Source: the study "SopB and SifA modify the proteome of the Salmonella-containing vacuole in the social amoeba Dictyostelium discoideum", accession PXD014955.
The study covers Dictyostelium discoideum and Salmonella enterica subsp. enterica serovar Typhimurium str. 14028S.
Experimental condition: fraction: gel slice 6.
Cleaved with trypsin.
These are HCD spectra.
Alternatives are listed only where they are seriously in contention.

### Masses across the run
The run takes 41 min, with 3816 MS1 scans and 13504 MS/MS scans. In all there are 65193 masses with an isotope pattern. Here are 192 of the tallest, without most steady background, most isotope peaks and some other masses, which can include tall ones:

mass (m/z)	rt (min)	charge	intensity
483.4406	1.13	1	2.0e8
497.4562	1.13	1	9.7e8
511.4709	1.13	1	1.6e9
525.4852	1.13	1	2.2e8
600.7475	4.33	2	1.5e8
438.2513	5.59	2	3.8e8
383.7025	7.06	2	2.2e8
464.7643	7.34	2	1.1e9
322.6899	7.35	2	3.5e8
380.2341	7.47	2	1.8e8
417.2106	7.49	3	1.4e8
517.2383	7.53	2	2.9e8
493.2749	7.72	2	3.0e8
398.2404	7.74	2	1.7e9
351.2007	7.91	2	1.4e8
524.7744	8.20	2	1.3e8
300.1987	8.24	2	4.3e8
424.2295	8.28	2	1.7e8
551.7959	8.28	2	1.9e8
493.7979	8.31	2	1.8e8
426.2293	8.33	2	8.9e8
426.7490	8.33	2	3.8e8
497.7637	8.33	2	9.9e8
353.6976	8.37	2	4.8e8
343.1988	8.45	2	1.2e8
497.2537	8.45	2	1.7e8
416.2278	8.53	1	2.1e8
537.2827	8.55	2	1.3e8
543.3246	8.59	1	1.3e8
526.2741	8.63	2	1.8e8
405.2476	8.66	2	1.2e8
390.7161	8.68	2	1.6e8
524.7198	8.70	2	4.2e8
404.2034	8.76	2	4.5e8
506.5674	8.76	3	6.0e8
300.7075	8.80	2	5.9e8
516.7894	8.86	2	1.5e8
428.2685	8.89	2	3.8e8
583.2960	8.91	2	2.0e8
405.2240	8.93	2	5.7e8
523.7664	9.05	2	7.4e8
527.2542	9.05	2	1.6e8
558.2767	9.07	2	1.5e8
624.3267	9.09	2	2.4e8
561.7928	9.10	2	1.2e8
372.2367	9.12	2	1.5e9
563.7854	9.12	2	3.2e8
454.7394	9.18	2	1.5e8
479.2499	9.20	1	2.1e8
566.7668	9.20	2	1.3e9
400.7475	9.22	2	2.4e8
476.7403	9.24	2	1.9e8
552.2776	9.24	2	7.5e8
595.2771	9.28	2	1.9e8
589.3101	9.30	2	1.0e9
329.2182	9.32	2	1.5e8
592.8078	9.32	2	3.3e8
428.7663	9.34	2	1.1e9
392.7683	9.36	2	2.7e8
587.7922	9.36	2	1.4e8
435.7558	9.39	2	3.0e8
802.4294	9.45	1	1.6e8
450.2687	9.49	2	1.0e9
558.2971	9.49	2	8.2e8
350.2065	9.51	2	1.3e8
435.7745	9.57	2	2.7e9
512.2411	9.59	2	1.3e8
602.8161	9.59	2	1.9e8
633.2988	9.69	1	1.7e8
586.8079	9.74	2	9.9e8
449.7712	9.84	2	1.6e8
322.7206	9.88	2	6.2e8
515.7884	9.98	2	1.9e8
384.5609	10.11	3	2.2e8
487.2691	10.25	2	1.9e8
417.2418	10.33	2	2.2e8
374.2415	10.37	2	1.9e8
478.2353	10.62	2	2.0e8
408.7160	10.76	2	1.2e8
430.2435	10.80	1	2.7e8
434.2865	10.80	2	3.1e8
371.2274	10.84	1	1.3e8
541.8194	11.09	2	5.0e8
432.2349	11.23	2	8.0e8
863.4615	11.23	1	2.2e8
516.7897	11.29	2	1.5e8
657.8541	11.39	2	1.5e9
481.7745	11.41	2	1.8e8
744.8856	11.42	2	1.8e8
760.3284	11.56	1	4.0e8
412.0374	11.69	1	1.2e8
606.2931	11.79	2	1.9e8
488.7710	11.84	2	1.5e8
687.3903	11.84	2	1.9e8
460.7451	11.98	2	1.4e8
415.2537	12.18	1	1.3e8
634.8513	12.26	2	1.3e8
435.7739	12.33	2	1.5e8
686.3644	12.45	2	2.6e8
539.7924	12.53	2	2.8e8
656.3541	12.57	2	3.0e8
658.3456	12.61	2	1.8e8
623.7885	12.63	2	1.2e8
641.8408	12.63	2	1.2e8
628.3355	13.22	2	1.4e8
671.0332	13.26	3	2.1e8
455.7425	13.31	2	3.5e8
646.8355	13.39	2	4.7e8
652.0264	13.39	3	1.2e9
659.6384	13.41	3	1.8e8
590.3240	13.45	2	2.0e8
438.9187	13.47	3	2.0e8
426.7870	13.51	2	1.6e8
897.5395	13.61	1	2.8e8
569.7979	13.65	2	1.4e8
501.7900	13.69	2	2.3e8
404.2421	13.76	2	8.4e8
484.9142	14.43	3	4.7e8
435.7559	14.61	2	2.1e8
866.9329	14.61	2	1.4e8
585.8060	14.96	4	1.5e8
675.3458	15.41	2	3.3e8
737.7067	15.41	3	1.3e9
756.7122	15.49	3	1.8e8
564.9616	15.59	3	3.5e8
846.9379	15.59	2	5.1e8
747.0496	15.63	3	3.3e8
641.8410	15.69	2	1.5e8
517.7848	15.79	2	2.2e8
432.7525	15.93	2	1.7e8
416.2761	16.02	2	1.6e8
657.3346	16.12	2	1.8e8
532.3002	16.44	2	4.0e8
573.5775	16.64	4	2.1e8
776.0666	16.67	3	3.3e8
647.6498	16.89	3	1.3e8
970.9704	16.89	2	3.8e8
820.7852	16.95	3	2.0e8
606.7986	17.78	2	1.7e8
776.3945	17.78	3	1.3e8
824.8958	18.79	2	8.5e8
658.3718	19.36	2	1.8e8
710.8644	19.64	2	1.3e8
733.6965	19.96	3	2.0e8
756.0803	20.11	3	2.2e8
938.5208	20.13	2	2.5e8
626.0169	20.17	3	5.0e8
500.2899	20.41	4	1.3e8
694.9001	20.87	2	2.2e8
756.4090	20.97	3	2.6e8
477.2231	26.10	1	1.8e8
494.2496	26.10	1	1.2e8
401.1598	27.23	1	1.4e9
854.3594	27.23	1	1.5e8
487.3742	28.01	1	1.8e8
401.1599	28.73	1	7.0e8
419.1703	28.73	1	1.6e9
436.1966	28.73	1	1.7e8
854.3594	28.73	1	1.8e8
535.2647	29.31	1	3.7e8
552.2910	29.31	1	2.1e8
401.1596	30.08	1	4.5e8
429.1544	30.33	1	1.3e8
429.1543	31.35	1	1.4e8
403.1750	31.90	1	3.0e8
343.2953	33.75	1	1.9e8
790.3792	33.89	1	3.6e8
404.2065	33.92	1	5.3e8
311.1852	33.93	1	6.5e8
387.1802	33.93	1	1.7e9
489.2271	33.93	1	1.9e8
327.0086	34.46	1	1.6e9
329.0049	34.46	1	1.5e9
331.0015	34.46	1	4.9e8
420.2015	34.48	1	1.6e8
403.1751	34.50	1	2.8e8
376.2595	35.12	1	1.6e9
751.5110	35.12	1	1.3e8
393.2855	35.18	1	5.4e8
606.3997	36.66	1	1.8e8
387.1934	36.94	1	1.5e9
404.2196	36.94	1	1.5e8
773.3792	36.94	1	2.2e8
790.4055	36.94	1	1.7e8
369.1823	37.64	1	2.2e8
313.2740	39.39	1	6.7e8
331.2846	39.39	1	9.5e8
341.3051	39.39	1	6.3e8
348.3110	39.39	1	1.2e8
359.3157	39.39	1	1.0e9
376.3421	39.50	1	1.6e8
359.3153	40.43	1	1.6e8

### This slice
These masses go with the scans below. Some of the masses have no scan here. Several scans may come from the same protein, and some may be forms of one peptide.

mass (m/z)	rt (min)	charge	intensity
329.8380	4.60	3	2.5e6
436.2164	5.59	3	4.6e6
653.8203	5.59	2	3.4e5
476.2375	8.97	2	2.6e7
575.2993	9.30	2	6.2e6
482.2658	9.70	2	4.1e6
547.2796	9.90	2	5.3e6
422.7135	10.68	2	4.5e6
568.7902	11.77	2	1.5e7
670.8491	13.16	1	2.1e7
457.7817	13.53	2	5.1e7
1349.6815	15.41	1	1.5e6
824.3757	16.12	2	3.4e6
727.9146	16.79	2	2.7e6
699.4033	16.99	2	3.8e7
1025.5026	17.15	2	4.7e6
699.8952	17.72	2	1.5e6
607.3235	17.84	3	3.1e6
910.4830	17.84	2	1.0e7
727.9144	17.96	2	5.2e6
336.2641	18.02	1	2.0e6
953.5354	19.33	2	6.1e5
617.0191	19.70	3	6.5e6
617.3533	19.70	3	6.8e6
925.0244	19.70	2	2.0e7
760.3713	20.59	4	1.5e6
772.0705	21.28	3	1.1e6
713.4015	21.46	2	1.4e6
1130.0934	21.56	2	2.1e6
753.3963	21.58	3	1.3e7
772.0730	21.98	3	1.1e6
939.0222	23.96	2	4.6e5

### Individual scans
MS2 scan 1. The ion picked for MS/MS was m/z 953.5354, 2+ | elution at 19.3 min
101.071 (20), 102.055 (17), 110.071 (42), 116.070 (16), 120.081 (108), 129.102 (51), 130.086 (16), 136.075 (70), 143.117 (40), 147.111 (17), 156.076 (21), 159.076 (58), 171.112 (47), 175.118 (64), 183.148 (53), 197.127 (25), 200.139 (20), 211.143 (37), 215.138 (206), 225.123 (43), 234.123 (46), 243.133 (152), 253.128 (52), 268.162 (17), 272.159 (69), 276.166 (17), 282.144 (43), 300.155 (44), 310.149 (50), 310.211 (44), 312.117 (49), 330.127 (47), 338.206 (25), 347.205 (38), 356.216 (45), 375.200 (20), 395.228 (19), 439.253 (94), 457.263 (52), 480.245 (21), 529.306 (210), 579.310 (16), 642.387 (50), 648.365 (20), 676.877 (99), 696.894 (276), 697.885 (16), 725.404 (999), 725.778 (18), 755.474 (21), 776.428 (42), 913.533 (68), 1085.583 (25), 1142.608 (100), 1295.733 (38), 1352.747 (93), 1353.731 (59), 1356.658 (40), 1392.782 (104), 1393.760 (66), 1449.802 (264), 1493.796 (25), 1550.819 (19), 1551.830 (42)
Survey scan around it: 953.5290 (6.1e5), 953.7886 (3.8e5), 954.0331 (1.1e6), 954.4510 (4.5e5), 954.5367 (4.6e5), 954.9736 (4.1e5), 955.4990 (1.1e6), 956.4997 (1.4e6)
First choice: ELITPPLGD[+57.0215]GTILPGVTR [fair, 75%]
Source protein: Branched-chain-amino-acid aminotransferase (bcaA, Q54N47), if the peptide is right
Peaks accounted for:
y1 175.12
y2 276.17
y5 529.31
y6 642.39
y7 755.47
y9 913.53
y10 1085.58
y11 1142.61
y13 1352.75
y13^2 676.88
y14 1449.80
y14^2 725.40
b2 243.13
b3 356.22
b4 457.26
b2-H2O 225.12
b3-H2O 338.21
b4-H2O 439.25
a1 102.06
a2 215.14
internal LG-CO 143.12
internal GT 159.08
internal LG 171.11
internal PL-CO 183.15
internal PL 211.14
internal PLG 268.16
internal GTI 272.16

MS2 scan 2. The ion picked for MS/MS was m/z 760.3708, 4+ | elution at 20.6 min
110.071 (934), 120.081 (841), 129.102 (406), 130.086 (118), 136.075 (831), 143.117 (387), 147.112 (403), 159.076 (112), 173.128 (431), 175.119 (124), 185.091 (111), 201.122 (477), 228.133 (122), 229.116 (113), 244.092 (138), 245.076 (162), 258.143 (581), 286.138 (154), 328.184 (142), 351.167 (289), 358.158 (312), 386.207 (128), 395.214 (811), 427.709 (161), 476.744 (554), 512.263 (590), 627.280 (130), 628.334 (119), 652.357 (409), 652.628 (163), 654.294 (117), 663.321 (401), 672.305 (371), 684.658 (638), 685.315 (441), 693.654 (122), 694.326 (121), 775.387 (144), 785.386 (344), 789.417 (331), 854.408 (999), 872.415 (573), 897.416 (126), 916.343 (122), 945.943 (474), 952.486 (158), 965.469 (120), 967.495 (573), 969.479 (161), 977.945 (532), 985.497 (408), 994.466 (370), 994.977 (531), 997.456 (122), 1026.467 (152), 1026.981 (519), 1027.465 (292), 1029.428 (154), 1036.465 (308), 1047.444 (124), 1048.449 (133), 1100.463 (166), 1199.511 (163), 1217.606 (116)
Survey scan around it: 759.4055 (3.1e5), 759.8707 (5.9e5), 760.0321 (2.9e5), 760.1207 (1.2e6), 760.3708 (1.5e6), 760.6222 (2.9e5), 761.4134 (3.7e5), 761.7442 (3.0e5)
First choice: ISGYHNLSIPPSASVLHYALEC[+57.0215]FEGM[+15.9949]K isolated at M+2 [firm, 99%]
Source protein: Branched-chain-amino-acid aminotransferase (bcaA, Q54N47)
Peaks accounted for:
y1 147.11
y3 351.17
y5 627.28
y7 916.34
y8 1029.43
y9 1100.46
y17^2 977.95
y18^2 1026.47
y18^3 684.66
b2 201.12
b3 258.14
b6 672.31
b7 785.39
b8 872.42
b9 985.50
y1-H2O 129.10
y1-NH3 130.09
y9-CH4SO 1036.47
y17-CH4SO^2 945.94
y18-CH4SO^2 994.47
b6-H2O 654.29
b8-H2O 854.41
b8-H2O^2 427.71
b9-H2O 967.50
a2 173.13
internal SA 159.08
internal PS 185.09
internal NL 228.13
imm. H 110.07
imm. F 120.08
imm. Y 136.08

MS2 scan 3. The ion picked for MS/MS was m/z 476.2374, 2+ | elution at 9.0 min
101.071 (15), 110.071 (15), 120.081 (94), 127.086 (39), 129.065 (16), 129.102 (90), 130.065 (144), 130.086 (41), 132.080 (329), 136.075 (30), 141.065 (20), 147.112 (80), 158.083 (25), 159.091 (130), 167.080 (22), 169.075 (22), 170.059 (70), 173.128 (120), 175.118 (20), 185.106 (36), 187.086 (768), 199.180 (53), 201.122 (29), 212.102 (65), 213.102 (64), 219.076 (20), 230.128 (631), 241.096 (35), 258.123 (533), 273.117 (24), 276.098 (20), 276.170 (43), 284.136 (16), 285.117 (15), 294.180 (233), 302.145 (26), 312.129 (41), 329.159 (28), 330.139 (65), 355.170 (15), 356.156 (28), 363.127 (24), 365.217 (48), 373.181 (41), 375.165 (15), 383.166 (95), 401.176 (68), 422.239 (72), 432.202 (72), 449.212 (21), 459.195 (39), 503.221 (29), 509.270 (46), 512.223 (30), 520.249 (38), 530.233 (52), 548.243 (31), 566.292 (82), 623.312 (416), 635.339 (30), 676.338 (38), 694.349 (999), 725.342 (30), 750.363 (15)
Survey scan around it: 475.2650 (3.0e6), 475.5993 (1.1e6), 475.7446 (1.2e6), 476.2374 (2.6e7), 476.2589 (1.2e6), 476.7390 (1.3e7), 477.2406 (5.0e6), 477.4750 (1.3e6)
First choice: AWAGGSGAFK [firm, 99%]
Source protein: Branched-chain-amino-acid aminotransferase (bcaA, Q54N47)
Peaks accounted for:
y1 147.11
y2 294.18
y3 365.22
y4 422.24
y5 509.27
y6 566.29
y7 623.31
y8 694.35
b2 258.12
b3 329.16
b6 530.23
y1-H2O 129.10
y1-NH3 130.09
y2-H2O 276.17
y8-H2O 676.34
y9-NH3^2 432.20
b6-H2O 512.22
a2 230.13
internal AG-CO 101.07
internal AG 129.07
internal AGGS 273.12
imm. F 120.08
imm. W 159.09

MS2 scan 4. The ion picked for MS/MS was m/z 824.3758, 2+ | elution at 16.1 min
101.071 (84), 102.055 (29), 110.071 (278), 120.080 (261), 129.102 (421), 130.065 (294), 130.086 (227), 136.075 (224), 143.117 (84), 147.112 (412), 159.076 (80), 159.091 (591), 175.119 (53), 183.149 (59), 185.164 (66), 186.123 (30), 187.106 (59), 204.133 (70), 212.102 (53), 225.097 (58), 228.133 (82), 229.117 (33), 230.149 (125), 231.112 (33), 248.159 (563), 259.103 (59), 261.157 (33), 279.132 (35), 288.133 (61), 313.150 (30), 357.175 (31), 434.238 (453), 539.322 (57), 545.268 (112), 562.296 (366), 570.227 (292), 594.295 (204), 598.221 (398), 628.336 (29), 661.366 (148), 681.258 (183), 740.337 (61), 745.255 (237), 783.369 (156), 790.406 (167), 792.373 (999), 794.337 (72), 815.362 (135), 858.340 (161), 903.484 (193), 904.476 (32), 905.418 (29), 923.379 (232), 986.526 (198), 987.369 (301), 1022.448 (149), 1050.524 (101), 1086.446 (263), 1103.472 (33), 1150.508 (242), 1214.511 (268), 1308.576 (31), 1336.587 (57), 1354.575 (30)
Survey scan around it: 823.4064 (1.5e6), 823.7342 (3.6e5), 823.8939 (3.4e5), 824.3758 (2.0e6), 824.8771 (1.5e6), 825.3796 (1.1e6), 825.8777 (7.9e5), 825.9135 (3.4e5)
First choice: [-17.0265]-QFSDHM[+15.9949]IEVQWTK [firm, 99%]
Source protein: Branched-chain-amino-acid aminotransferase (bcaA, Q54N47)
Peaks accounted for:
y1 147.11
y2 248.16
y3 434.24
y4 562.30
y5 661.37
y6 790.41
y7 903.48
y8 1050.52
y9^2 594.30
b2 259.10
b5 598.22
b6 745.26
b7 858.34
b9 1086.45
b10 1214.51
y1-H2O 129.10
y1-NH3 130.09
y2-H2O 230.15
y4-NH3 545.27
y8-CH4SO 986.53
b6-CH4SO 681.26
b8-CH4SO 923.38
b9-CH4SO 1022.45
b10-CH4SO 1150.51
b11-CH4SO 1336.59
a2 231.11
a5 570.23
prec-CH4SO^2 792.37
prec-H2O^2 815.36
internal VQ 228.13
internal EV 229.12
internal WT 288.13
internal EVQ 357.18
imm. Q 101.07
imm. E 102.06
imm. H 110.07
imm. F 120.08
imm. W 159.09

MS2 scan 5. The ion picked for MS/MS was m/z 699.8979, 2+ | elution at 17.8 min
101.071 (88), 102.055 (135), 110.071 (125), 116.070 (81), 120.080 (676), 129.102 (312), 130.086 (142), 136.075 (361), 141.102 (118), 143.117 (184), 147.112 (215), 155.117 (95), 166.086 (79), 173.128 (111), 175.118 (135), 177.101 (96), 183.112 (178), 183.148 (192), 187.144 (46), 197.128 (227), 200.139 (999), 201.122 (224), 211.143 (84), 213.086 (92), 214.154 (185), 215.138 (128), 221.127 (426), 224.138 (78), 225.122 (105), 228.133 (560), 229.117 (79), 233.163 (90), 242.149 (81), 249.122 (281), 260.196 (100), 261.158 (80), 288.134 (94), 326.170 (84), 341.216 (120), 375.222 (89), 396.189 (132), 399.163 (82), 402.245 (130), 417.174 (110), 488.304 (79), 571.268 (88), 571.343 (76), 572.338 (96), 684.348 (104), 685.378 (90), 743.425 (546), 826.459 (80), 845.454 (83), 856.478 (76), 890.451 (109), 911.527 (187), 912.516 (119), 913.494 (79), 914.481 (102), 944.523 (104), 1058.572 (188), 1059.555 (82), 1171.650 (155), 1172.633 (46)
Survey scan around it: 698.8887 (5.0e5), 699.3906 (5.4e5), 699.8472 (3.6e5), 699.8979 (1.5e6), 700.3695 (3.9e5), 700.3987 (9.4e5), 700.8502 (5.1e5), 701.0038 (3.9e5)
First choice: NIINVN[+0.9840]ELIVEK [good, 95%]
Source protein: Branched-chain-amino-acid aminotransferase (bcaA, Q54N47)
Peaks accounted for:
y1 147.11
y3 375.22
y4 488.30
y7 845.45
y8 944.52
y9 1058.57
y10 1171.65
b2 228.13
b3 341.22
y1-H2O 129.10
y1-NH3 130.09
a2 200.14
imm. E 102.06

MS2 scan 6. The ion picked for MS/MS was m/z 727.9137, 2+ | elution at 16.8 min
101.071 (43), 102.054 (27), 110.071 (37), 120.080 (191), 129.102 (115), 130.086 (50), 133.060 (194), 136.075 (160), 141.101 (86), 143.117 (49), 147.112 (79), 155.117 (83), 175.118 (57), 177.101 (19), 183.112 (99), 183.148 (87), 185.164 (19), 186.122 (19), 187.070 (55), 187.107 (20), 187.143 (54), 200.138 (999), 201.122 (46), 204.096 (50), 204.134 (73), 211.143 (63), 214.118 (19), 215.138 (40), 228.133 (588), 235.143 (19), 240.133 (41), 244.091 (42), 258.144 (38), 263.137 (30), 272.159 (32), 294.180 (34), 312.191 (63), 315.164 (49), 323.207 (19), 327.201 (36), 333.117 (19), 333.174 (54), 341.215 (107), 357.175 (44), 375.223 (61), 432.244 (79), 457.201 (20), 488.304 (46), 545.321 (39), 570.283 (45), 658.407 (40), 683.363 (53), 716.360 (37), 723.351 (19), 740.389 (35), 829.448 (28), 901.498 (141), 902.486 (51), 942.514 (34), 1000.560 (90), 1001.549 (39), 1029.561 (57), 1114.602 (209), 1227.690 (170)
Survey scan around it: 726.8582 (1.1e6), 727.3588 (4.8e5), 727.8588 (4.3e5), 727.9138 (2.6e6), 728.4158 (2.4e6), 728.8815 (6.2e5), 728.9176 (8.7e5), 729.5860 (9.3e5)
Against scan 5, the neutral mass is about 56.03 Da heavier. The peaks in common include that scan's b2, b3 and y1. Moved by the same mass: scan 5's y7 to 901.50, y8 to 1000.56, y9 to 1114.60, y10 to 1227.69.
First choice: NIINVNELIVE[+57.0215]K [fair, 70%]
Source protein: Branched-chain-amino-acid aminotransferase (bcaA, Q54N47), if the peptide is right
Peaks accounted for:
y1 147.11
y2 333.17
y3 432.24
y4 545.32
y5 658.41
y7 901.50
y8 1000.56
y9 1114.60
y10 1227.69
b2 228.13
b3 341.22
y1-H2O 129.10
y1-NH3 130.09
y2-H2O 315.16
b3-H2O 323.21
a2 200.14
internal NV-CO 186.12
internal NV 214.12
internal NE 244.09
internal INV 327.20
internal NEL 357.18
internal NVNE 457.20
imm. E 102.05

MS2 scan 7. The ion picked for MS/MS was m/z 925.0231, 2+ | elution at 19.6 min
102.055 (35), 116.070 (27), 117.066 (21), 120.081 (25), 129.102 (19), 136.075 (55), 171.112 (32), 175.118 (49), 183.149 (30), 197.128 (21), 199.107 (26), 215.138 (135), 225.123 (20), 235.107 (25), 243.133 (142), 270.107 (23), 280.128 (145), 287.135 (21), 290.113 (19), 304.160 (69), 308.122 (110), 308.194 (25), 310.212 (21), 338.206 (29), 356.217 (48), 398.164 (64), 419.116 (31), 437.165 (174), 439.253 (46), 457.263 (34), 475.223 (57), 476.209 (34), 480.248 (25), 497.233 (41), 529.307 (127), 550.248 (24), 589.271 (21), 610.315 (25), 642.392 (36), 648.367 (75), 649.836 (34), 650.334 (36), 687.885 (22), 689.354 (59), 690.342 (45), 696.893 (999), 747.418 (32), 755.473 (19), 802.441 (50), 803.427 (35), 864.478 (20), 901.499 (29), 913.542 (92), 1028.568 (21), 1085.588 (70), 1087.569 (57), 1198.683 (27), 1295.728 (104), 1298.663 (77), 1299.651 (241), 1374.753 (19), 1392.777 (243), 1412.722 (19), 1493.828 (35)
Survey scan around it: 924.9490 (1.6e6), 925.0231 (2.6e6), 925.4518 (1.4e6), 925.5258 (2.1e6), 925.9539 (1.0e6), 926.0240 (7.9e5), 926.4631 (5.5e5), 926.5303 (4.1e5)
First choice: ELITPPLGDGTILPGVTR [firm, 99%]
Source protein: Branched-chain-amino-acid aminotransferase (bcaA, Q54N47)
Peaks accounted for:
y1 175.12
y5 529.31
y6 642.39
y7 755.47
y9 913.54
y10 1028.57
y11 1085.59
y12 1198.68
y13 1295.73
y13^2 648.37
y14 1392.78
y14^2 696.89
y15 1493.83
y15^2 747.42
b2 243.13
b3 356.22
b4 457.26
y14-H2O^2 687.89
b2-H2O 225.12
b3-H2O 338.21
b4-H2O 439.25
a1 102.06
a2 215.14
internal LG 171.11
internal TP 199.11
internal PPL 308.19

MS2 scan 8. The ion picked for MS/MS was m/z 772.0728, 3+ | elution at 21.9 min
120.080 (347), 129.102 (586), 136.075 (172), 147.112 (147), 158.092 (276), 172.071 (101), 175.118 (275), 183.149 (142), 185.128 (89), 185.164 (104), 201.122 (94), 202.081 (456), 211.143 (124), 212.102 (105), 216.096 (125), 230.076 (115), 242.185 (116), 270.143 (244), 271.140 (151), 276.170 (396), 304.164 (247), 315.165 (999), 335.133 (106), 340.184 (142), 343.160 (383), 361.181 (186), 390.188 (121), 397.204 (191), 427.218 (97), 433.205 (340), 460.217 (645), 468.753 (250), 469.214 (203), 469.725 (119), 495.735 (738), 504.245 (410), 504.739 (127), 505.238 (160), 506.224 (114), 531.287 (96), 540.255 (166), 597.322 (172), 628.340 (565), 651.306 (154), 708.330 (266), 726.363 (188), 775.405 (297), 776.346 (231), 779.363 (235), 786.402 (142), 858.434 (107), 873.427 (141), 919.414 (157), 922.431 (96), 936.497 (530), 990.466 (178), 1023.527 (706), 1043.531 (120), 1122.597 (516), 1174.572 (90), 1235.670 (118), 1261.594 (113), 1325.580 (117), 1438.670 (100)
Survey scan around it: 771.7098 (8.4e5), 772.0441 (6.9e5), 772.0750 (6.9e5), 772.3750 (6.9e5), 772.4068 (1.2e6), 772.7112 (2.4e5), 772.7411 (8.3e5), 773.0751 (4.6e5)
First choice: [+57.0215]-VFEAFGAGTAAIVSPIESISYK [fair, 65%]
Source protein: Branched-chain-amino-acid aminotransferase (bcaA, Q54N47), if the peptide is right
Peaks accounted for:
y1 147.11
y3 397.20
y5 597.32
y6 726.36
y8 936.50
y8^2 468.75
y9 1023.53
y10 1122.60
y11 1235.67
b2 304.16
b3 433.21
b4 504.25
b5 651.31
b6 708.33
b7 779.36
b9-H2O 919.41
b10-H2O 990.47
b12-H2O 1174.57
a1 129.10
a2 276.17
internal PI-CO 183.15
internal AI 185.13
internal SI 201.12
internal PI 211.14
internal PIE 340.18
internal SPIE 427.22
imm. F 120.08
imm. Y 136.08

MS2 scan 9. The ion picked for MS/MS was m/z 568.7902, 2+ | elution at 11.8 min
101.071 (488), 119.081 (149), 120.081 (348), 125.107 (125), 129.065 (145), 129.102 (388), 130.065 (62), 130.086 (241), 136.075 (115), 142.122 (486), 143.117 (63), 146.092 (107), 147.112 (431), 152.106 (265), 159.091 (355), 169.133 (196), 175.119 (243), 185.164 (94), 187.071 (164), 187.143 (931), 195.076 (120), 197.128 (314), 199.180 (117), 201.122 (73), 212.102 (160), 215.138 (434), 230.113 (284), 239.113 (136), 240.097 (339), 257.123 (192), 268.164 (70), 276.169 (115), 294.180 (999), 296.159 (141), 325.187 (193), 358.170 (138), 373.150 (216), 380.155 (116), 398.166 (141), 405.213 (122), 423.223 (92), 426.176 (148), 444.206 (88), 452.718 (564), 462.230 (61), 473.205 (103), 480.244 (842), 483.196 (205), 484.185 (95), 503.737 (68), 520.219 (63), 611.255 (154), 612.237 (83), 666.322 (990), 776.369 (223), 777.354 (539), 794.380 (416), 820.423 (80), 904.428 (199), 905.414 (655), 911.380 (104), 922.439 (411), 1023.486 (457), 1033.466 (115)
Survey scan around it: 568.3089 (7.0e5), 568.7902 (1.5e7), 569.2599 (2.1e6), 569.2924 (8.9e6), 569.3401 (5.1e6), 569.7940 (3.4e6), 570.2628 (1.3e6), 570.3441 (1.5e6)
First choice: LTQQWGEFK [firm, 99%]
Source protein: Branched-chain-amino-acid aminotransferase (bcaA, Q54N47)
Peaks accounted for:
y1 147.11
y2 294.18
y3 423.22
y4 480.24
y5 666.32
y6 794.38
y7 922.44
y8 1023.49
b2 215.14
y1-H2O 129.10
y1-NH3 130.09
y2-H2O 276.17
y3-H2O 405.21
y4-H2O 462.23
y6-H2O 776.37
y6-NH3 777.35
y7-H2O 904.43
y7-NH3 905.41
y7-H2O^2 452.72
y8-NH3^2 503.74
b2-H2O 197.13
b3-H2O 325.19
a2 187.14
internal GE 187.07
internal TQ-H2O 212.10
internal TQ 230.11
internal QQ 257.12
internal TQQ 358.17
internal WGE 373.15
internal WGEF 520.22
imm. Q 101.07
imm. F 120.08
imm. W 159.09

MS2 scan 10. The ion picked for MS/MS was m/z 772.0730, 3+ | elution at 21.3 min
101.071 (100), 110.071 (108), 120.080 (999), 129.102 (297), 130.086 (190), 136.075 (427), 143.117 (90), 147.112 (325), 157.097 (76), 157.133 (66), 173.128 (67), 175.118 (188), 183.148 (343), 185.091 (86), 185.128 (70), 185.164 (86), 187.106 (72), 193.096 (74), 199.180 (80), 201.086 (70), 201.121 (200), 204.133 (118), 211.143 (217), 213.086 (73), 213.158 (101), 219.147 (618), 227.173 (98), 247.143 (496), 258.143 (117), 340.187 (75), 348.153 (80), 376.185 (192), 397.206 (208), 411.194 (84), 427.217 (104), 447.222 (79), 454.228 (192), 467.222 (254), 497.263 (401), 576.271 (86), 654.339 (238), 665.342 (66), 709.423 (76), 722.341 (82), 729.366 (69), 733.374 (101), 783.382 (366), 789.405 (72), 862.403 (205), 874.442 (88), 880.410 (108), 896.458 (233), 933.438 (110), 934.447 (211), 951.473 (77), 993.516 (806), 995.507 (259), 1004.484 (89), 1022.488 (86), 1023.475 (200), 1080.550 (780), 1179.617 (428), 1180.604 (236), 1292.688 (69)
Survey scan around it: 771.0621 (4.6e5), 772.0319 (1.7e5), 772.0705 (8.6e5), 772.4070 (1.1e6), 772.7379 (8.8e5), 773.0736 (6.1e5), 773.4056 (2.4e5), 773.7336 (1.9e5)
First choice: not identified

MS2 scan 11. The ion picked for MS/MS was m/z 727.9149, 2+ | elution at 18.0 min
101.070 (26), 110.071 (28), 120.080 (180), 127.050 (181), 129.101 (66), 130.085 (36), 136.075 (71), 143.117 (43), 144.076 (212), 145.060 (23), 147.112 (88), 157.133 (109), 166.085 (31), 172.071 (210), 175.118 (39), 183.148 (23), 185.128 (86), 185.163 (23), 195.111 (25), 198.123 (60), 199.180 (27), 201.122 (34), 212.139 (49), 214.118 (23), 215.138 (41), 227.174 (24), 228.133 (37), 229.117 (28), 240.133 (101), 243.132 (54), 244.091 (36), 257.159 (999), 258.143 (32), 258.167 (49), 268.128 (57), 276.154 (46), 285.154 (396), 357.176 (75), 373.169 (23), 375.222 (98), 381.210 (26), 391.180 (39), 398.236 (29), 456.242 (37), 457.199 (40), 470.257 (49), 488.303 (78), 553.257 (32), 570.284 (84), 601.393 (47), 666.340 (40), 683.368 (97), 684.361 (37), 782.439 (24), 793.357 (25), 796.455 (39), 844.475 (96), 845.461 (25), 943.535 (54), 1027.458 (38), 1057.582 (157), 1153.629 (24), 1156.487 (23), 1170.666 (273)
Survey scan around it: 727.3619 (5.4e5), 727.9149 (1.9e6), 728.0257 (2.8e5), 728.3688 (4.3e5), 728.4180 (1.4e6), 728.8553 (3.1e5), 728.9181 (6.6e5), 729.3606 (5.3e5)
Compared with scan 5, this peptide measures about 56.03 Da heavier. The peaks in common include that scan's y1, y3 and y4.
First choice: [+57.0215]-NIINVNELIVEK [good, 85%]
Source protein: Branched-chain-amino-acid aminotransferase (bcaA, Q54N47)
Peaks accounted for:
y1 147.11
y2 276.15
y3 375.22
y4 488.30
y5 601.39
y7 844.48
y8 943.54
y9 1057.58
y10 1170.67
b1 172.07
b2 285.15
b3 398.24
y1-H2O 129.10
y1-NH3 130.09
y2-H2O 258.14
y10-NH3 1153.63
b2-NH3 268.13
b3-NH3 381.21
a1 144.08
a2 257.16
internal II-CO 199.18
internal VE-CO 201.12
internal NV 214.12
internal EL-CO 215.14
internal II 227.17
internal IN 228.13
internal VE 229.12
internal EL 243.13
internal NE 244.09
internal NEL 357.18
internal VNEL 456.24
internal NVNE 457.20
internal NELI 470.26

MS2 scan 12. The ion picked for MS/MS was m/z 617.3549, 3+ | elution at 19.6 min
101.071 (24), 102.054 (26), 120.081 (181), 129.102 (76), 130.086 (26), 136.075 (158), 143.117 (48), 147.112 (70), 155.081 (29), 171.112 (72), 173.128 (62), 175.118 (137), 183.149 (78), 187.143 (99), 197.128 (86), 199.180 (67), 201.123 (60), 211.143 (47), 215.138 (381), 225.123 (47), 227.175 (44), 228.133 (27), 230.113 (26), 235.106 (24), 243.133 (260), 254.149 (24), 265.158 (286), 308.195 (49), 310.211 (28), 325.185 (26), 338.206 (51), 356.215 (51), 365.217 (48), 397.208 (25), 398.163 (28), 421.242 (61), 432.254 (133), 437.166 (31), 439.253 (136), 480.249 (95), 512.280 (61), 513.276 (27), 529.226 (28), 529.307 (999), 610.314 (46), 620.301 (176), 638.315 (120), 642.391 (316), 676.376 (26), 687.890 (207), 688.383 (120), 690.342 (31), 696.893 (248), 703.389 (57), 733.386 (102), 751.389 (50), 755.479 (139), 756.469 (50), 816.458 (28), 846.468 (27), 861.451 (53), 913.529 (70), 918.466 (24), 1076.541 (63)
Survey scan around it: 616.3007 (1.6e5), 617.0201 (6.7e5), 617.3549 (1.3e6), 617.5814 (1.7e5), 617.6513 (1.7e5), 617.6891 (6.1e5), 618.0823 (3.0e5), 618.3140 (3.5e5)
First choice: ELITPPLGDGTILPGVTR isolated at M+1 [firm, 99%]
Source protein: Branched-chain-amino-acid aminotransferase (bcaA, Q54N47)
Peaks accounted for:
y1 175.12
y4 432.25
y5 529.31
y5^2 265.16
y6 642.39
y7 755.48
y14^2 696.89
b2 243.13
b3 356.22
y5-NH3 512.28
y14-H2O^2 687.89
y14-NH3^2 688.38
b2-H2O 225.12
b3-H2O 338.21
b4-H2O 439.25
a1 102.05
a2 215.14
internal LG-CO 143.12
internal PG 155.08
internal LG 171.11
internal VT-CO 173.13
internal PL-CO 183.15
internal LI-CO 199.18
internal VT 201.12
internal PL 211.14
internal LI 227.18
internal PGV 254.15
internal PPL 308.20
internal PPLG 365.22

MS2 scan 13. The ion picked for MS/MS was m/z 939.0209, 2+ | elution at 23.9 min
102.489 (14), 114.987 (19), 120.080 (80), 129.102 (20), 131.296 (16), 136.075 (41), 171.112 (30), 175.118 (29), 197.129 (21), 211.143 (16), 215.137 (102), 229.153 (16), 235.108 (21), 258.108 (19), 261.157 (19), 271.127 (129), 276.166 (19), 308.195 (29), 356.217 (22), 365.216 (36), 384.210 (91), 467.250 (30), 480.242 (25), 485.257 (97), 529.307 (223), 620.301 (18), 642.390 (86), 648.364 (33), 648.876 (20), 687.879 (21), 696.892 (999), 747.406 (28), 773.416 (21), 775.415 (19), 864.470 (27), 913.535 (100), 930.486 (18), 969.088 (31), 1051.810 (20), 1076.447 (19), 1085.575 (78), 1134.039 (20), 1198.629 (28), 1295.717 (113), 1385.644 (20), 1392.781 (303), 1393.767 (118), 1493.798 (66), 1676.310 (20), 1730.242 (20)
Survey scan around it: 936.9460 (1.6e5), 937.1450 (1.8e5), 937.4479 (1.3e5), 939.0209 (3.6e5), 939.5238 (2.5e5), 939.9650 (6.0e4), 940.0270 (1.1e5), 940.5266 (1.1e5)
Against scan 7, the neutral mass is about 28.00 Da heavier. Shared peaks include that scan's y6, y9, y11, y13, y13^2, y14, y14^2 and y15^2. Shifted by that mass: scan 7's b2 to 271.13, b3 to 384.21, b4 to 485.26.
First choice: [+27.9949]-ELITPPLGDGTILPGVTR [good, 85%]
Source protein: Branched-chain-amino-acid aminotransferase (bcaA, Q54N47)
Peaks accounted for:
y1 175.12
y2 276.17
y5 529.31
y6 642.39
y9 913.54
y11 1085.58
y13 1295.72
y13^2 648.36
y14 1392.78
y14^2 696.89
y15^2 747.41
b2 271.13
b3 384.21
b4 485.26
y14-H2O^2 687.88
b4-H2O 467.25
a3 356.22
internal LG 171.11
internal IT-H2O 197.13
internal PL 211.14
internal IT 215.14
internal PPL 308.20
internal PPLG 365.22
internal PPLGD 480.24

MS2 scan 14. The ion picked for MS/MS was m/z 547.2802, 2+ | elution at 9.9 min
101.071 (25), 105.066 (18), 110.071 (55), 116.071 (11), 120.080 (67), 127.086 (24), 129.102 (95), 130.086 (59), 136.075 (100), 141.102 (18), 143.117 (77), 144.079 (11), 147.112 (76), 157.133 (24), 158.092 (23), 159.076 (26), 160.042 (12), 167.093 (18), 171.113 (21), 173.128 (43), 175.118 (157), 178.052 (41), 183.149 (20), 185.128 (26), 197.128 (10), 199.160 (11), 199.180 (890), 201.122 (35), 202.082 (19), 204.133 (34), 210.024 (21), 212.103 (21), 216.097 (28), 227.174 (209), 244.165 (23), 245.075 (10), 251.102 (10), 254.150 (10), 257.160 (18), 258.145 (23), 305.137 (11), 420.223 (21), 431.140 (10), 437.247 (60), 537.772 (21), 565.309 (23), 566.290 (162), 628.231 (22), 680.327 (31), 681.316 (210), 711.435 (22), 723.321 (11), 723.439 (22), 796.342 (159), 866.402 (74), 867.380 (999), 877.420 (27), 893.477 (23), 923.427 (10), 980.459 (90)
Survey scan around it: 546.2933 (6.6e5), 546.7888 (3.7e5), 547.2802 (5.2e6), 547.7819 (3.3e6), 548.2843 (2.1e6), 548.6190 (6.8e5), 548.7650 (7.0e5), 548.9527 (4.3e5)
First choice: LIADDQ[+0.9840]YVR [firm, 99%]
Source protein: Branched-chain-amino-acid aminotransferase (bcaA, Q54N47)
Peaks accounted for:
y1 175.12
y3 437.25
y4 566.29
y5 681.32
y6 796.34
y7 867.38
y8 980.46
b2 227.17
y1-NH3 158.09
y2-NH3 257.16
y3-NH3 420.22
a2 199.18
internal IA-CO 157.13
internal IA 185.13
internal DQ[+0.9840] 245.08
internal ADDQ[+0.9840] 431.14
imm. Y 136.08

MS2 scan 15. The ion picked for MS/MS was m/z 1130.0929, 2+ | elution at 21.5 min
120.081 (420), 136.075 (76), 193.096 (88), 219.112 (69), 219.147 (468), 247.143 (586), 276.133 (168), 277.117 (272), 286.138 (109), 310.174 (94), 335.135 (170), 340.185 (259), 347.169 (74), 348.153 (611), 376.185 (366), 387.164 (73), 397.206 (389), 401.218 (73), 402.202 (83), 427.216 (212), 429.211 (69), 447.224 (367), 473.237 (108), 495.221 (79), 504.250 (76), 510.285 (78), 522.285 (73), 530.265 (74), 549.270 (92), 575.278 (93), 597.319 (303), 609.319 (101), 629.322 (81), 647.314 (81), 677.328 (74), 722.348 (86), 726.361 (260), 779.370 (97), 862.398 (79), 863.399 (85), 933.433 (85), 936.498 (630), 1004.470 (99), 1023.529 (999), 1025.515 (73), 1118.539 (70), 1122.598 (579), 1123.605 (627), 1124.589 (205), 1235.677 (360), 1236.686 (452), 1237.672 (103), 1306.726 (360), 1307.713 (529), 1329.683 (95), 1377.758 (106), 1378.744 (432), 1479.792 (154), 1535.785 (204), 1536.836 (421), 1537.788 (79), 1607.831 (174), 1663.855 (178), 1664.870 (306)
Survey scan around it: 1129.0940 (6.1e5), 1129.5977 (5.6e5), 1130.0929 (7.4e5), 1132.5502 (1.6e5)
First choice: VFEAFGAGTAAIVSPIESISYK isolated at M+2 [firm, 99%]
Source protein: Branched-chain-amino-acid aminotransferase (bcaA, Q54N47)
Peaks accounted for:
y2 310.17
y3 397.21
y4 510.29
y5 597.32
y6 726.36
y8 936.50
y9 1023.53
y10 1122.60
y11 1235.68
y12 1306.73
y13 1377.76
b2 247.14
b3 376.19
b4 447.22
b7 722.35
b8 779.37
b4-H2O 429.21
b9-H2O 862.40
b10-H2O 933.43
b11-H2O 1004.47
a2 219.15
internal AF 219.11
internal AFG 276.13
internal FE 277.12
internal PIE 340.19
internal AFGA 347.17
internal FEA 348.15
internal SPIE 427.22
internal FEAF 495.22
imm. F 120.08
imm. Y 136.08
b9-H2O 13C 863.40
y10 13C 1123.61
y11 13C 1236.69

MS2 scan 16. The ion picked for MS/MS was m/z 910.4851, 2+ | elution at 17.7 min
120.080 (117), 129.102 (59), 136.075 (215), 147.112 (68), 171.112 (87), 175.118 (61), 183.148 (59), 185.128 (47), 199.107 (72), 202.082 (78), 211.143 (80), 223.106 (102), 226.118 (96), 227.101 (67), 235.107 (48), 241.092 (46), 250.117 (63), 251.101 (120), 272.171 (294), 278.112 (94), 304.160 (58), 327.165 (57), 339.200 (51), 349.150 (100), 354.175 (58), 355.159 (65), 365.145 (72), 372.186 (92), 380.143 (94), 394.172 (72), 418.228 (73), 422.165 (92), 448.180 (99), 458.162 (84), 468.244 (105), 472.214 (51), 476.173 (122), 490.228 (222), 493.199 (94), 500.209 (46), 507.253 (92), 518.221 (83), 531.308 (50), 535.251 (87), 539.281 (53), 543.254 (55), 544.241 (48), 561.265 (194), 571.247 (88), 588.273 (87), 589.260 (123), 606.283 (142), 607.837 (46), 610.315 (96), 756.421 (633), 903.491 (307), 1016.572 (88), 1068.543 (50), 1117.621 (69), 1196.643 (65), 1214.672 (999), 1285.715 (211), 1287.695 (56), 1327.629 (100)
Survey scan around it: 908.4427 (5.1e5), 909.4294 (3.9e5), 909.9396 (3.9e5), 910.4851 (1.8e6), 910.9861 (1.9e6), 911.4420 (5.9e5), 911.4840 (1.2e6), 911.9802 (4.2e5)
First choice: LGSNYAPTIFPQLEAAK [firm, 99%]
Source protein: Branched-chain-amino-acid aminotransferase (bcaA, Q54N47)
Peaks accounted for:
y1 147.11
y4 418.23
y5 531.31
y7 756.42
y8 903.49
y9 1016.57
y10 1117.62
y11 1214.67
y11^2 607.84
y12 1285.72
b2 171.11
b4 372.19
b5 535.25
b6 606.28
y1-H2O 129.10
b4-H2O 354.18
b4-NH3 355.16
b5-NH3 518.22
b6-H2O 588.27
b6-NH3 589.26
a5 507.25
internal PT 199.11
internal SN 202.08
internal PQ 226.12
internal YA 235.11
internal NY-CO 250.12
internal NY 278.11
internal PQL 339.20
internal NYA 349.15
internal SNY 365.15
internal GSNY 422.17
internal PQLE 468.24
internal PQLEA 539.28
internal PQLEAA 610.32
imm. F 120.08
imm. Y 136.08

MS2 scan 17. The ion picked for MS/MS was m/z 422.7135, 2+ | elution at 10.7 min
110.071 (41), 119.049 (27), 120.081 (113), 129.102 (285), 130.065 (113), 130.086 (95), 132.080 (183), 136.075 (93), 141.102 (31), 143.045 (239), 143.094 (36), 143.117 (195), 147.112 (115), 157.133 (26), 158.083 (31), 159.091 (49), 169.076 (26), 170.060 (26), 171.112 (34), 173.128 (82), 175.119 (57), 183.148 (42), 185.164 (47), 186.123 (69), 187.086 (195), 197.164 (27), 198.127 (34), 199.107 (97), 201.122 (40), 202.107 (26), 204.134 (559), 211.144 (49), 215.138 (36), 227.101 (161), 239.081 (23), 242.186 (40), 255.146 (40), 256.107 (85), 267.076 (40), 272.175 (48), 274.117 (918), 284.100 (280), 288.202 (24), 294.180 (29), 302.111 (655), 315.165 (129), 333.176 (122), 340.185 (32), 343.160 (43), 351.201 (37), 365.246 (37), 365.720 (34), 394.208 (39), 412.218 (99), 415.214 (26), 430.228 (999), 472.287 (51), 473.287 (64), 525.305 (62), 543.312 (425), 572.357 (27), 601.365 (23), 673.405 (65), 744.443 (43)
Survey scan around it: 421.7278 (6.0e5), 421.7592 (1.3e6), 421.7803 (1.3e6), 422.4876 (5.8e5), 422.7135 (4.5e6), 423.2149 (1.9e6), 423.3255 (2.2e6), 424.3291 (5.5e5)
First choice: DWIPEGK [good, 90%]
Source protein: Branched-chain-amino-acid aminotransferase (bcaA, Q54N47)
Peaks accounted for:
y1 147.11
y2 204.13
y3 333.18
y4 430.23
y5 543.31
b2 302.11
y1-H2O 129.10
y1-NH3 130.09
y2-H2O 186.12
y3-H2O 315.17
y4-H2O 412.22
y5-H2O 525.31
b2-H2O 284.10
a2 274.12
internal IP-CO 183.15
internal PE-CO 199.11
internal IP 211.14
internal PE 227.10
internal IPE 340.19
imm. W 159.09

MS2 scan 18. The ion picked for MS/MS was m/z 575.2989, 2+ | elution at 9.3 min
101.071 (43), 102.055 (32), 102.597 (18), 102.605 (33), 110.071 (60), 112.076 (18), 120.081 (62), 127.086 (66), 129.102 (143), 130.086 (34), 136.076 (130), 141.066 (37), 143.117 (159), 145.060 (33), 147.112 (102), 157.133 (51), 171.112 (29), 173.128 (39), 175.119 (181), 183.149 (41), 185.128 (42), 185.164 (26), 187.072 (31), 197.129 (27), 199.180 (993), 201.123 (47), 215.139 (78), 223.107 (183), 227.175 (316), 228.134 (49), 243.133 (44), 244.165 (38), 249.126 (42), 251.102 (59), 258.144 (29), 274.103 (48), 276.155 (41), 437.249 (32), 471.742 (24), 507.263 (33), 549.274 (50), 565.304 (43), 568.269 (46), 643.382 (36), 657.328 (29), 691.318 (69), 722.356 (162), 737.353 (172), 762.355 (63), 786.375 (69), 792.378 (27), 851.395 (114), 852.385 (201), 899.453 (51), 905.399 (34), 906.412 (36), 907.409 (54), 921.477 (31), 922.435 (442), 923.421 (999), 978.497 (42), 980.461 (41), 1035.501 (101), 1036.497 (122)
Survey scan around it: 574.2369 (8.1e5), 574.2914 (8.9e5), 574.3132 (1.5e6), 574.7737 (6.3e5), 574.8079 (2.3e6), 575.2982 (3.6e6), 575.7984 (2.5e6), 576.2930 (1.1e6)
Compared with scan 14, the neutral mass is about 56.04 Da heavier. Recurring here: that scan's b2, y1 and y3. Moved by the same mass: that scan's y5 to 737.35, y6 to 852.39, y7 to 923.42, y8 to 1036.50.
First choice: LIADD[+57.0215]QYVR [fair, 75%]
Source protein: Branched-chain-amino-acid aminotransferase (bcaA, Q54N47), if the peptide is right
Peaks accounted for:
y1 175.12
y3 437.25
y4 565.30
y5 737.35
y6 852.39
y7 923.42
y8 1036.50
b2 227.18
y7-H2O 905.40
a2 199.18
internal IA-CO 157.13
internal IA 185.13
internal AD 187.07
imm. Q 101.07
imm. Y 136.08

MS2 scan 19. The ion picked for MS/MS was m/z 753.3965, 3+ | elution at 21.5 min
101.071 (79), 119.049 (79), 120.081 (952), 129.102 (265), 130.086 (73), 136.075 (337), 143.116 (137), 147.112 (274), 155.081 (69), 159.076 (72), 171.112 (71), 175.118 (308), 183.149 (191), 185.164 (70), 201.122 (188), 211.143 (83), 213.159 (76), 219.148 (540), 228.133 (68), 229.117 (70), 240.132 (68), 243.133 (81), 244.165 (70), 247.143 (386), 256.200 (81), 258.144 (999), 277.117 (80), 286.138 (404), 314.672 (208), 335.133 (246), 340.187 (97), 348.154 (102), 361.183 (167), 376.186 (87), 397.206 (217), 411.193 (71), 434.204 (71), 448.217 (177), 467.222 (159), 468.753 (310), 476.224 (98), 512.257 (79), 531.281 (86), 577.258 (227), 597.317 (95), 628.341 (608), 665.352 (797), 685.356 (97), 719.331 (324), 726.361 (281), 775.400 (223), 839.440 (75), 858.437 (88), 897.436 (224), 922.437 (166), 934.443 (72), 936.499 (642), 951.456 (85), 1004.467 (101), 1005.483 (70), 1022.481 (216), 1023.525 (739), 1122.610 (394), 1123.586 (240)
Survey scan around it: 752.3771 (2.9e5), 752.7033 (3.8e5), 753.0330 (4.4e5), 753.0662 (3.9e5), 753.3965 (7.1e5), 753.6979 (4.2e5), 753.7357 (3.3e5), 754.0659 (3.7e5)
First choice: VFEAFGAGTAAIVSPIESISYK isolated at M+1 [firm, 99%]
Source protein: Branched-chain-amino-acid aminotransferase (bcaA, Q54N47)
Peaks accounted for:
y1 147.11
y3 397.21
y5 597.32
y6 726.36
y7 839.44
y8 936.50
y8^2 468.75
y9 1023.53
y10 1122.61
b2 247.14
b3 376.19
b10 951.46
b11 1022.48
y1-H2O 129.10
y1-NH3 130.09
b11-H2O 1004.47
a2 219.15
internal GT 159.08
internal PI-CO 183.15
internal IV-CO 185.16
internal SI 201.12
internal PI 211.14
internal IV 213.16
internal IE 243.13
internal FE 277.12
internal PIE 340.19
internal FEA 348.15
imm. F 120.08
imm. Y 136.08

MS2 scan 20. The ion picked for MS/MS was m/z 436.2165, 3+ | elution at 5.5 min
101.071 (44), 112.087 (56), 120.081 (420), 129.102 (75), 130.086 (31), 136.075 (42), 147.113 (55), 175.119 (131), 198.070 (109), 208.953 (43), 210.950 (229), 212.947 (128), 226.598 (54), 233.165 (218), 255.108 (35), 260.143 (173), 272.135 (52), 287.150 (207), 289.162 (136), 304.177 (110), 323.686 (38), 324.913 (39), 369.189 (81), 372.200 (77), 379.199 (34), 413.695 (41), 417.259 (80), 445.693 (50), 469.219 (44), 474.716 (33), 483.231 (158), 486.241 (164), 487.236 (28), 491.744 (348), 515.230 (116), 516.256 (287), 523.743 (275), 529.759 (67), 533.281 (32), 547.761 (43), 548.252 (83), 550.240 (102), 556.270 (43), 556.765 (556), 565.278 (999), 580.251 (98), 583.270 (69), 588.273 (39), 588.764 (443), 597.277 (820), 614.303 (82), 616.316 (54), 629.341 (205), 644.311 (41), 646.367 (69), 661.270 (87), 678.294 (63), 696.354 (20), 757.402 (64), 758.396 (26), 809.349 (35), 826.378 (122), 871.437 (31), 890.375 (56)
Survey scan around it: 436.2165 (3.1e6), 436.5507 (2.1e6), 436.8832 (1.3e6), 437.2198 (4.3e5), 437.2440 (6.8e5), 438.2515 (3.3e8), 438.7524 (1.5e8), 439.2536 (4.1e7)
First choice: LFRPDQNM[+15.9949]NR [firm, 99%]
Source protein: Branched-chain-amino-acid aminotransferase (bcaA, Q54N47)
Peaks accounted for:
y1 175.12
y2 289.16
y4 550.24
y5 678.29
y7 890.38
y7^2 445.69
y8^2 523.74
y9^2 597.28
b3 417.26
b5 629.34
b6 757.40
b6^2 379.20
b7 871.44
y2-NH3 272.14
y3-CH4SO 372.20
y4-CH4SO 486.24
y5-CH4SO 614.30
y5-NH3 661.27
y7-CH4SO 826.38
y7-CH4SO^2 413.70
y8-CH4SO^2 491.74
y8-NH3^2 515.23
y9-CH4SO^2 565.28
y9-H2O^2 588.27
y9-NH3^2 588.76
a2 233.17
internal RPD 369.19
internal FRPD 516.26
imm. Q 101.07
imm. R-NH3 112.09
imm. F 120.08

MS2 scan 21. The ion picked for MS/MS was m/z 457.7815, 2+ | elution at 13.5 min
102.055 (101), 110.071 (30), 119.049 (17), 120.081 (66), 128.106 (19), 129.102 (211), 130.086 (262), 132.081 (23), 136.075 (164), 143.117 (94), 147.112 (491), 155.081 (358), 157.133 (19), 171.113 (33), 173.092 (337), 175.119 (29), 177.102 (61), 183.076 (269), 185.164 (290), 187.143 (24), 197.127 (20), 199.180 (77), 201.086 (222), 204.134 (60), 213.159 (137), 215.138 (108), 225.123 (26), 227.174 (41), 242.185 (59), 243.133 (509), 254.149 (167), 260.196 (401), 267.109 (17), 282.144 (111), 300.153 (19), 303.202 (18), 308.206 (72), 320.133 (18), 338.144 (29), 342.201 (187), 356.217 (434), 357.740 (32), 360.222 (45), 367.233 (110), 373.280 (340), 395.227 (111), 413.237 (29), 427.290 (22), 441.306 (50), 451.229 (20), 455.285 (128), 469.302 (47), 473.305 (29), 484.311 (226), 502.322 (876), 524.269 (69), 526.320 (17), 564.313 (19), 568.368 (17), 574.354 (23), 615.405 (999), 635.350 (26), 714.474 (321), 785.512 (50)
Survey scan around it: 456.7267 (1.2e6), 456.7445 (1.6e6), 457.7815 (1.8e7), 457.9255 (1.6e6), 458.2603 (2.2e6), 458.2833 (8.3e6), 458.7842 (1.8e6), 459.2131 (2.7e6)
First choice: EAVIELIK [firm, 99%]
Source protein: Branched-chain-amino-acid aminotransferase (bcaA, Q54N47)
Peaks accounted for:
y1 147.11
y2 260.20
y3 373.28
y4 502.32
y5 615.41
y5^2 308.21
y6 714.47
y6^2 357.74
y7 785.51
b2 201.09
b3 300.15
b4 413.24
y1-H2O 129.10
y1-NH3 130.09
y2-H2O 242.19
y4-H2O 484.31
b2-H2O 183.08
b3-H2O 282.14
b4-H2O 395.23
b5-H2O 524.27
a1 102.06
a2 173.09
internal AV-CO 143.12
internal AV 171.11
internal VI-CO 185.16
internal LI-CO 199.18
internal VI 213.16
internal IE-CO 215.14
internal IE-H2O 225.12
internal LI 227.17
internal IE 243.13
internal VIE 342.20
internal IEL 356.22
internal VIEL 455.29
internal IELI 469.30

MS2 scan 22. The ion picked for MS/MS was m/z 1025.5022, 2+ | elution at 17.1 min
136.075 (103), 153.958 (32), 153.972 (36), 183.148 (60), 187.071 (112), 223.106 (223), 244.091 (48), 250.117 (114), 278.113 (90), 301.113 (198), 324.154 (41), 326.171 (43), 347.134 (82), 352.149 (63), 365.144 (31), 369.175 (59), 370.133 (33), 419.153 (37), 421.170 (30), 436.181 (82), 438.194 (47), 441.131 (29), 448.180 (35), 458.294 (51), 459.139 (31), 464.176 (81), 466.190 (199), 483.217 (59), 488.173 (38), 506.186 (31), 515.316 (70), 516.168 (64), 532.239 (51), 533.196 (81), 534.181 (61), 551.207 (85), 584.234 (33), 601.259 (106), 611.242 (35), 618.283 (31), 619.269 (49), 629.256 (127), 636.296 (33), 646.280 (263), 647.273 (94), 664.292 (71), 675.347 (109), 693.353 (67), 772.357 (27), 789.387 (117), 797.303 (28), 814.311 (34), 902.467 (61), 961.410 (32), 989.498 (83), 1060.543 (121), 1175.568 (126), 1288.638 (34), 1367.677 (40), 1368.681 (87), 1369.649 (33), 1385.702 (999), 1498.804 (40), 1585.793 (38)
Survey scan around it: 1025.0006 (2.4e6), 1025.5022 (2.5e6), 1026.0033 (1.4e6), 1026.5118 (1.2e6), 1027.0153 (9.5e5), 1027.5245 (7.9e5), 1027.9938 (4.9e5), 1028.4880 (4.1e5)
First choice: GENYSIPIDASLNC[+57.0215]GPLTK isolated at M+1 [firm, 99%]
Source protein: Branched-chain-amino-acid aminotransferase (bcaA, Q54N47)
Peaks accounted for:
y4 458.29
y5 515.32
y6 675.35
y7 789.39
y8 902.47
y9 989.50
y10 1060.54
y11 1175.57
y12 1288.64
y13 1385.70
y13^2 693.35
b2 187.07
b3 301.11
b4 464.18
b5 551.21
b6 664.29
y7-NH3 772.36
y13-H2O 1367.68
y13-NH3 1368.68
b5-H2O 533.20
b5-NH3 534.18
b6-H2O 646.28
a4 436.18
a6 636.30
internal EN 244.09
internal NY-CO 250.12
internal NY 278.11
internal PID 326.17
internal NYS-H2O 347.13
internal NYS 365.14
imm. Y 136.08

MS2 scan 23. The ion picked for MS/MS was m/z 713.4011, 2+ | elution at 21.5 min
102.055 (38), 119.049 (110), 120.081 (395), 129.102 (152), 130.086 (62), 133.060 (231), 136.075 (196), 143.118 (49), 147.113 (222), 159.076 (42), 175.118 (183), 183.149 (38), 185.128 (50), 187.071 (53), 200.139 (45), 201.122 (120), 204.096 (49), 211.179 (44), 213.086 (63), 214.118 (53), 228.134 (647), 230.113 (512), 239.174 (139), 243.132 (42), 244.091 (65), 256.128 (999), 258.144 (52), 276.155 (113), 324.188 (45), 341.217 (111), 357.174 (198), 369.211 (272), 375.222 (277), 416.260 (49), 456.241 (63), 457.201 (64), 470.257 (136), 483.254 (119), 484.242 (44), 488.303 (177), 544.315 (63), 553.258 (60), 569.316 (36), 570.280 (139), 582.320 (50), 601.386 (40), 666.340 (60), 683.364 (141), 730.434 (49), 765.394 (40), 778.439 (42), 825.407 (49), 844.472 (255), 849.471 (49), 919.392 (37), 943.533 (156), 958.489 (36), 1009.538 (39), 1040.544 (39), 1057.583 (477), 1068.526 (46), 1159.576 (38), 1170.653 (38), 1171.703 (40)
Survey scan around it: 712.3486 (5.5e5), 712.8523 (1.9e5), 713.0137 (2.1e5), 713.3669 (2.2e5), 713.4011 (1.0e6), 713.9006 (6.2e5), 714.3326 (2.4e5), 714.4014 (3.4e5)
Relative to scan 11, the neutral mass is about 29.03 Da lighter. The peaks in common include scan 11's y2, y3, y4, y5, y7, y8, y9 and y10. Shifted by that mass: that scan's b2 to 256.13, b3 to 369.21.
First choice: [+27.9949]-NIINVNELIVEK [good, 90%]
Source protein: Branched-chain-amino-acid aminotransferase (bcaA, Q54N47)
Peaks accounted for:
y1 147.11
y2 276.16
y3 375.22
y4 488.30
y5 601.39
y6 730.43
y7 844.47
y8 943.53
y9 1057.58
y10 1170.65
b2 256.13
b3 369.21
b4 483.25
b5 582.32
b7 825.41
y1-H2O 129.10
y1-NH3 130.09
y2-H2O 258.14
y9-NH3 1040.54
a2 228.13
a3 341.22
internal NV 214.12
internal EL 243.13
internal NE 244.09
internal NEL 357.17
internal VNEL 456.24
internal NVNE 457.20
internal NELI 470.26
imm. E 102.06

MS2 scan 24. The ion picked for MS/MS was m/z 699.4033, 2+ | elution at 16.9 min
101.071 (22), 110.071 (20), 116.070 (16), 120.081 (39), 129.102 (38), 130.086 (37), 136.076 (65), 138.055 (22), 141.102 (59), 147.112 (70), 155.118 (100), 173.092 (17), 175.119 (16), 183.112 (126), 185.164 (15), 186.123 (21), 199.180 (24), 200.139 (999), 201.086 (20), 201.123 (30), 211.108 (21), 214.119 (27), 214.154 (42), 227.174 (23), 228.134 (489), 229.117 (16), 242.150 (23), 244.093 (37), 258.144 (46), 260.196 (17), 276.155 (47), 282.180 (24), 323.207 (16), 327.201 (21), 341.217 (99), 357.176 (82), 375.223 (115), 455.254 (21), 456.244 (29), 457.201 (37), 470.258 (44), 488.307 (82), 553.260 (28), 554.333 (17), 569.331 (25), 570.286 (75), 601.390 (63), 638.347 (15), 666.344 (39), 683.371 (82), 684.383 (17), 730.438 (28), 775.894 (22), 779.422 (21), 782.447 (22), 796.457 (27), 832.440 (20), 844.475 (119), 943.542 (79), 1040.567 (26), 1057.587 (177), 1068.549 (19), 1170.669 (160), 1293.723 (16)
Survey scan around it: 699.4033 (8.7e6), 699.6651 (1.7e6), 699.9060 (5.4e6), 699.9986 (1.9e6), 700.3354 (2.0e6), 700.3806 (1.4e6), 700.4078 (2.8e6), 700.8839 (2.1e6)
Against scan 11, this peptide measures about 57.02 Da lighter. Recurring here: that scan's y2, y3, y4, y5, y7, y8, y9 and y10. Moved by the same mass: scan 11's b2 to 228.13, b3 to 341.22.
First choice: NIINVNELIVEK [firm, 99%]
Source protein: Branched-chain-amino-acid aminotransferase (bcaA, Q54N47)
Peaks accounted for:
y1 147.11
y2 276.16
y3 375.22
y4 488.31
y5 601.39
y6 730.44
y7 844.48
y8 943.54
y9 1057.59
y10 1170.67
b2 228.13
b3 341.22
b5 554.33
y1-H2O 129.10
y1-NH3 130.09
y2-H2O 258.14
y9-NH3 1040.57
b2-NH3 211.11
b3-H2O 323.21
a2 200.14
internal NV-CO 186.12
internal II-CO 199.18
internal VE-CO 201.12
internal NV 214.12
internal II 227.17
internal VE 229.12
internal NE 244.09
internal INV 327.20
internal NEL 357.18
internal VNEL 456.24
internal NVNE 457.20
internal NELI 470.26

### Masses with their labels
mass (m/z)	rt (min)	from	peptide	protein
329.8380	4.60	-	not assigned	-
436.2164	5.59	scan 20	LFRPDQNM[+15.9949]NR	bcaA
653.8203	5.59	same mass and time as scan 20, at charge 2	LFRPDQNM[+15.9949]NR	bcaA
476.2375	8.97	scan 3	AWAGGSGAFK	bcaA
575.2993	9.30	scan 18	LIADD[+57.0215]QYVR (uncertain)	bcaA, if the peptide is right
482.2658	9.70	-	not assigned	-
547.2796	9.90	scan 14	LIADDQ[+0.9840]YVR	bcaA
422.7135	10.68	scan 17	DWIPEGK	bcaA
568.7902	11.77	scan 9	LTQQWGEFK	bcaA
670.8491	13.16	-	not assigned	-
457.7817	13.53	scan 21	EAVIELIK	bcaA
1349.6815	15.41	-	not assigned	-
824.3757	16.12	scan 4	[-17.0265]-QFSDHM[+15.9949]IEVQWTK	bcaA
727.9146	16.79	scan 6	NIINVNELIVE[+57.0215]K (uncertain)	bcaA, if the peptide is right
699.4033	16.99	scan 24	NIINVNELIVEK	bcaA
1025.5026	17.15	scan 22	GENYSIPIDASLNC[+57.0215]GPLTK isolated at M+1	bcaA
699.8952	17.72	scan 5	NIINVN[+0.9840]ELIVEK	bcaA
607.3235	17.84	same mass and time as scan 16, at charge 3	LGSNYAPTIFPQLEAAK	bcaA
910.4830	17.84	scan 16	LGSNYAPTIFPQLEAAK	bcaA
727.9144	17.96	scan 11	[+57.0215]-NIINVNELIVEK	bcaA
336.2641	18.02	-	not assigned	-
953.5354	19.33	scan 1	ELITPPLGD[+57.0215]GTILPGVTR (uncertain)	bcaA, if the peptide is right
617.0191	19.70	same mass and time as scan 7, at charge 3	ELITPPLGDGTILPGVTR	bcaA
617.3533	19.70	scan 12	ELITPPLGDGTILPGVTR isolated at M+1	bcaA
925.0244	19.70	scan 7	ELITPPLGDGTILPGVTR	bcaA
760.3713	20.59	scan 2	ISGYHNLSIPPSASVLHYALEC[+57.0215]FEGM[+15.9949]K isolated at M+2	bcaA
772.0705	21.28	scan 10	not assigned	-
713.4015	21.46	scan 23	[+27.9949]-NIINVNELIVEK	bcaA
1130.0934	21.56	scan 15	VFEAFGAGTAAIVSPIESISYK isolated at M+2	bcaA
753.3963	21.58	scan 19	VFEAFGAGTAAIVSPIESISYK isolated at M+1	bcaA
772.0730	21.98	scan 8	[+57.0215]-VFEAFGAGTAAIVSPIESISYK (uncertain)	bcaA, if the peptide is right
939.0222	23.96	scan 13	[+27.9949]-ELITPPLGDGTILPGVTR	bcaA

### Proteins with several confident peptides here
- Scans 2, 3, 4, 5, 7, 9, 11, 12, 13, 14, 15, 16, 17, 19, 20, 21, 22, 23 and 24: 13 peptides of Branched-chain-amino-acid aminotransferase (bcaA, Q54N47). These scans cover residues 14-25, 44-56, 65-91, 102-111, 127-134, 142-148, 195-230, 264-281, 287-295 and 315-355 of its 378 residues. Scans 1, 6, 8 and 18 may belong here too.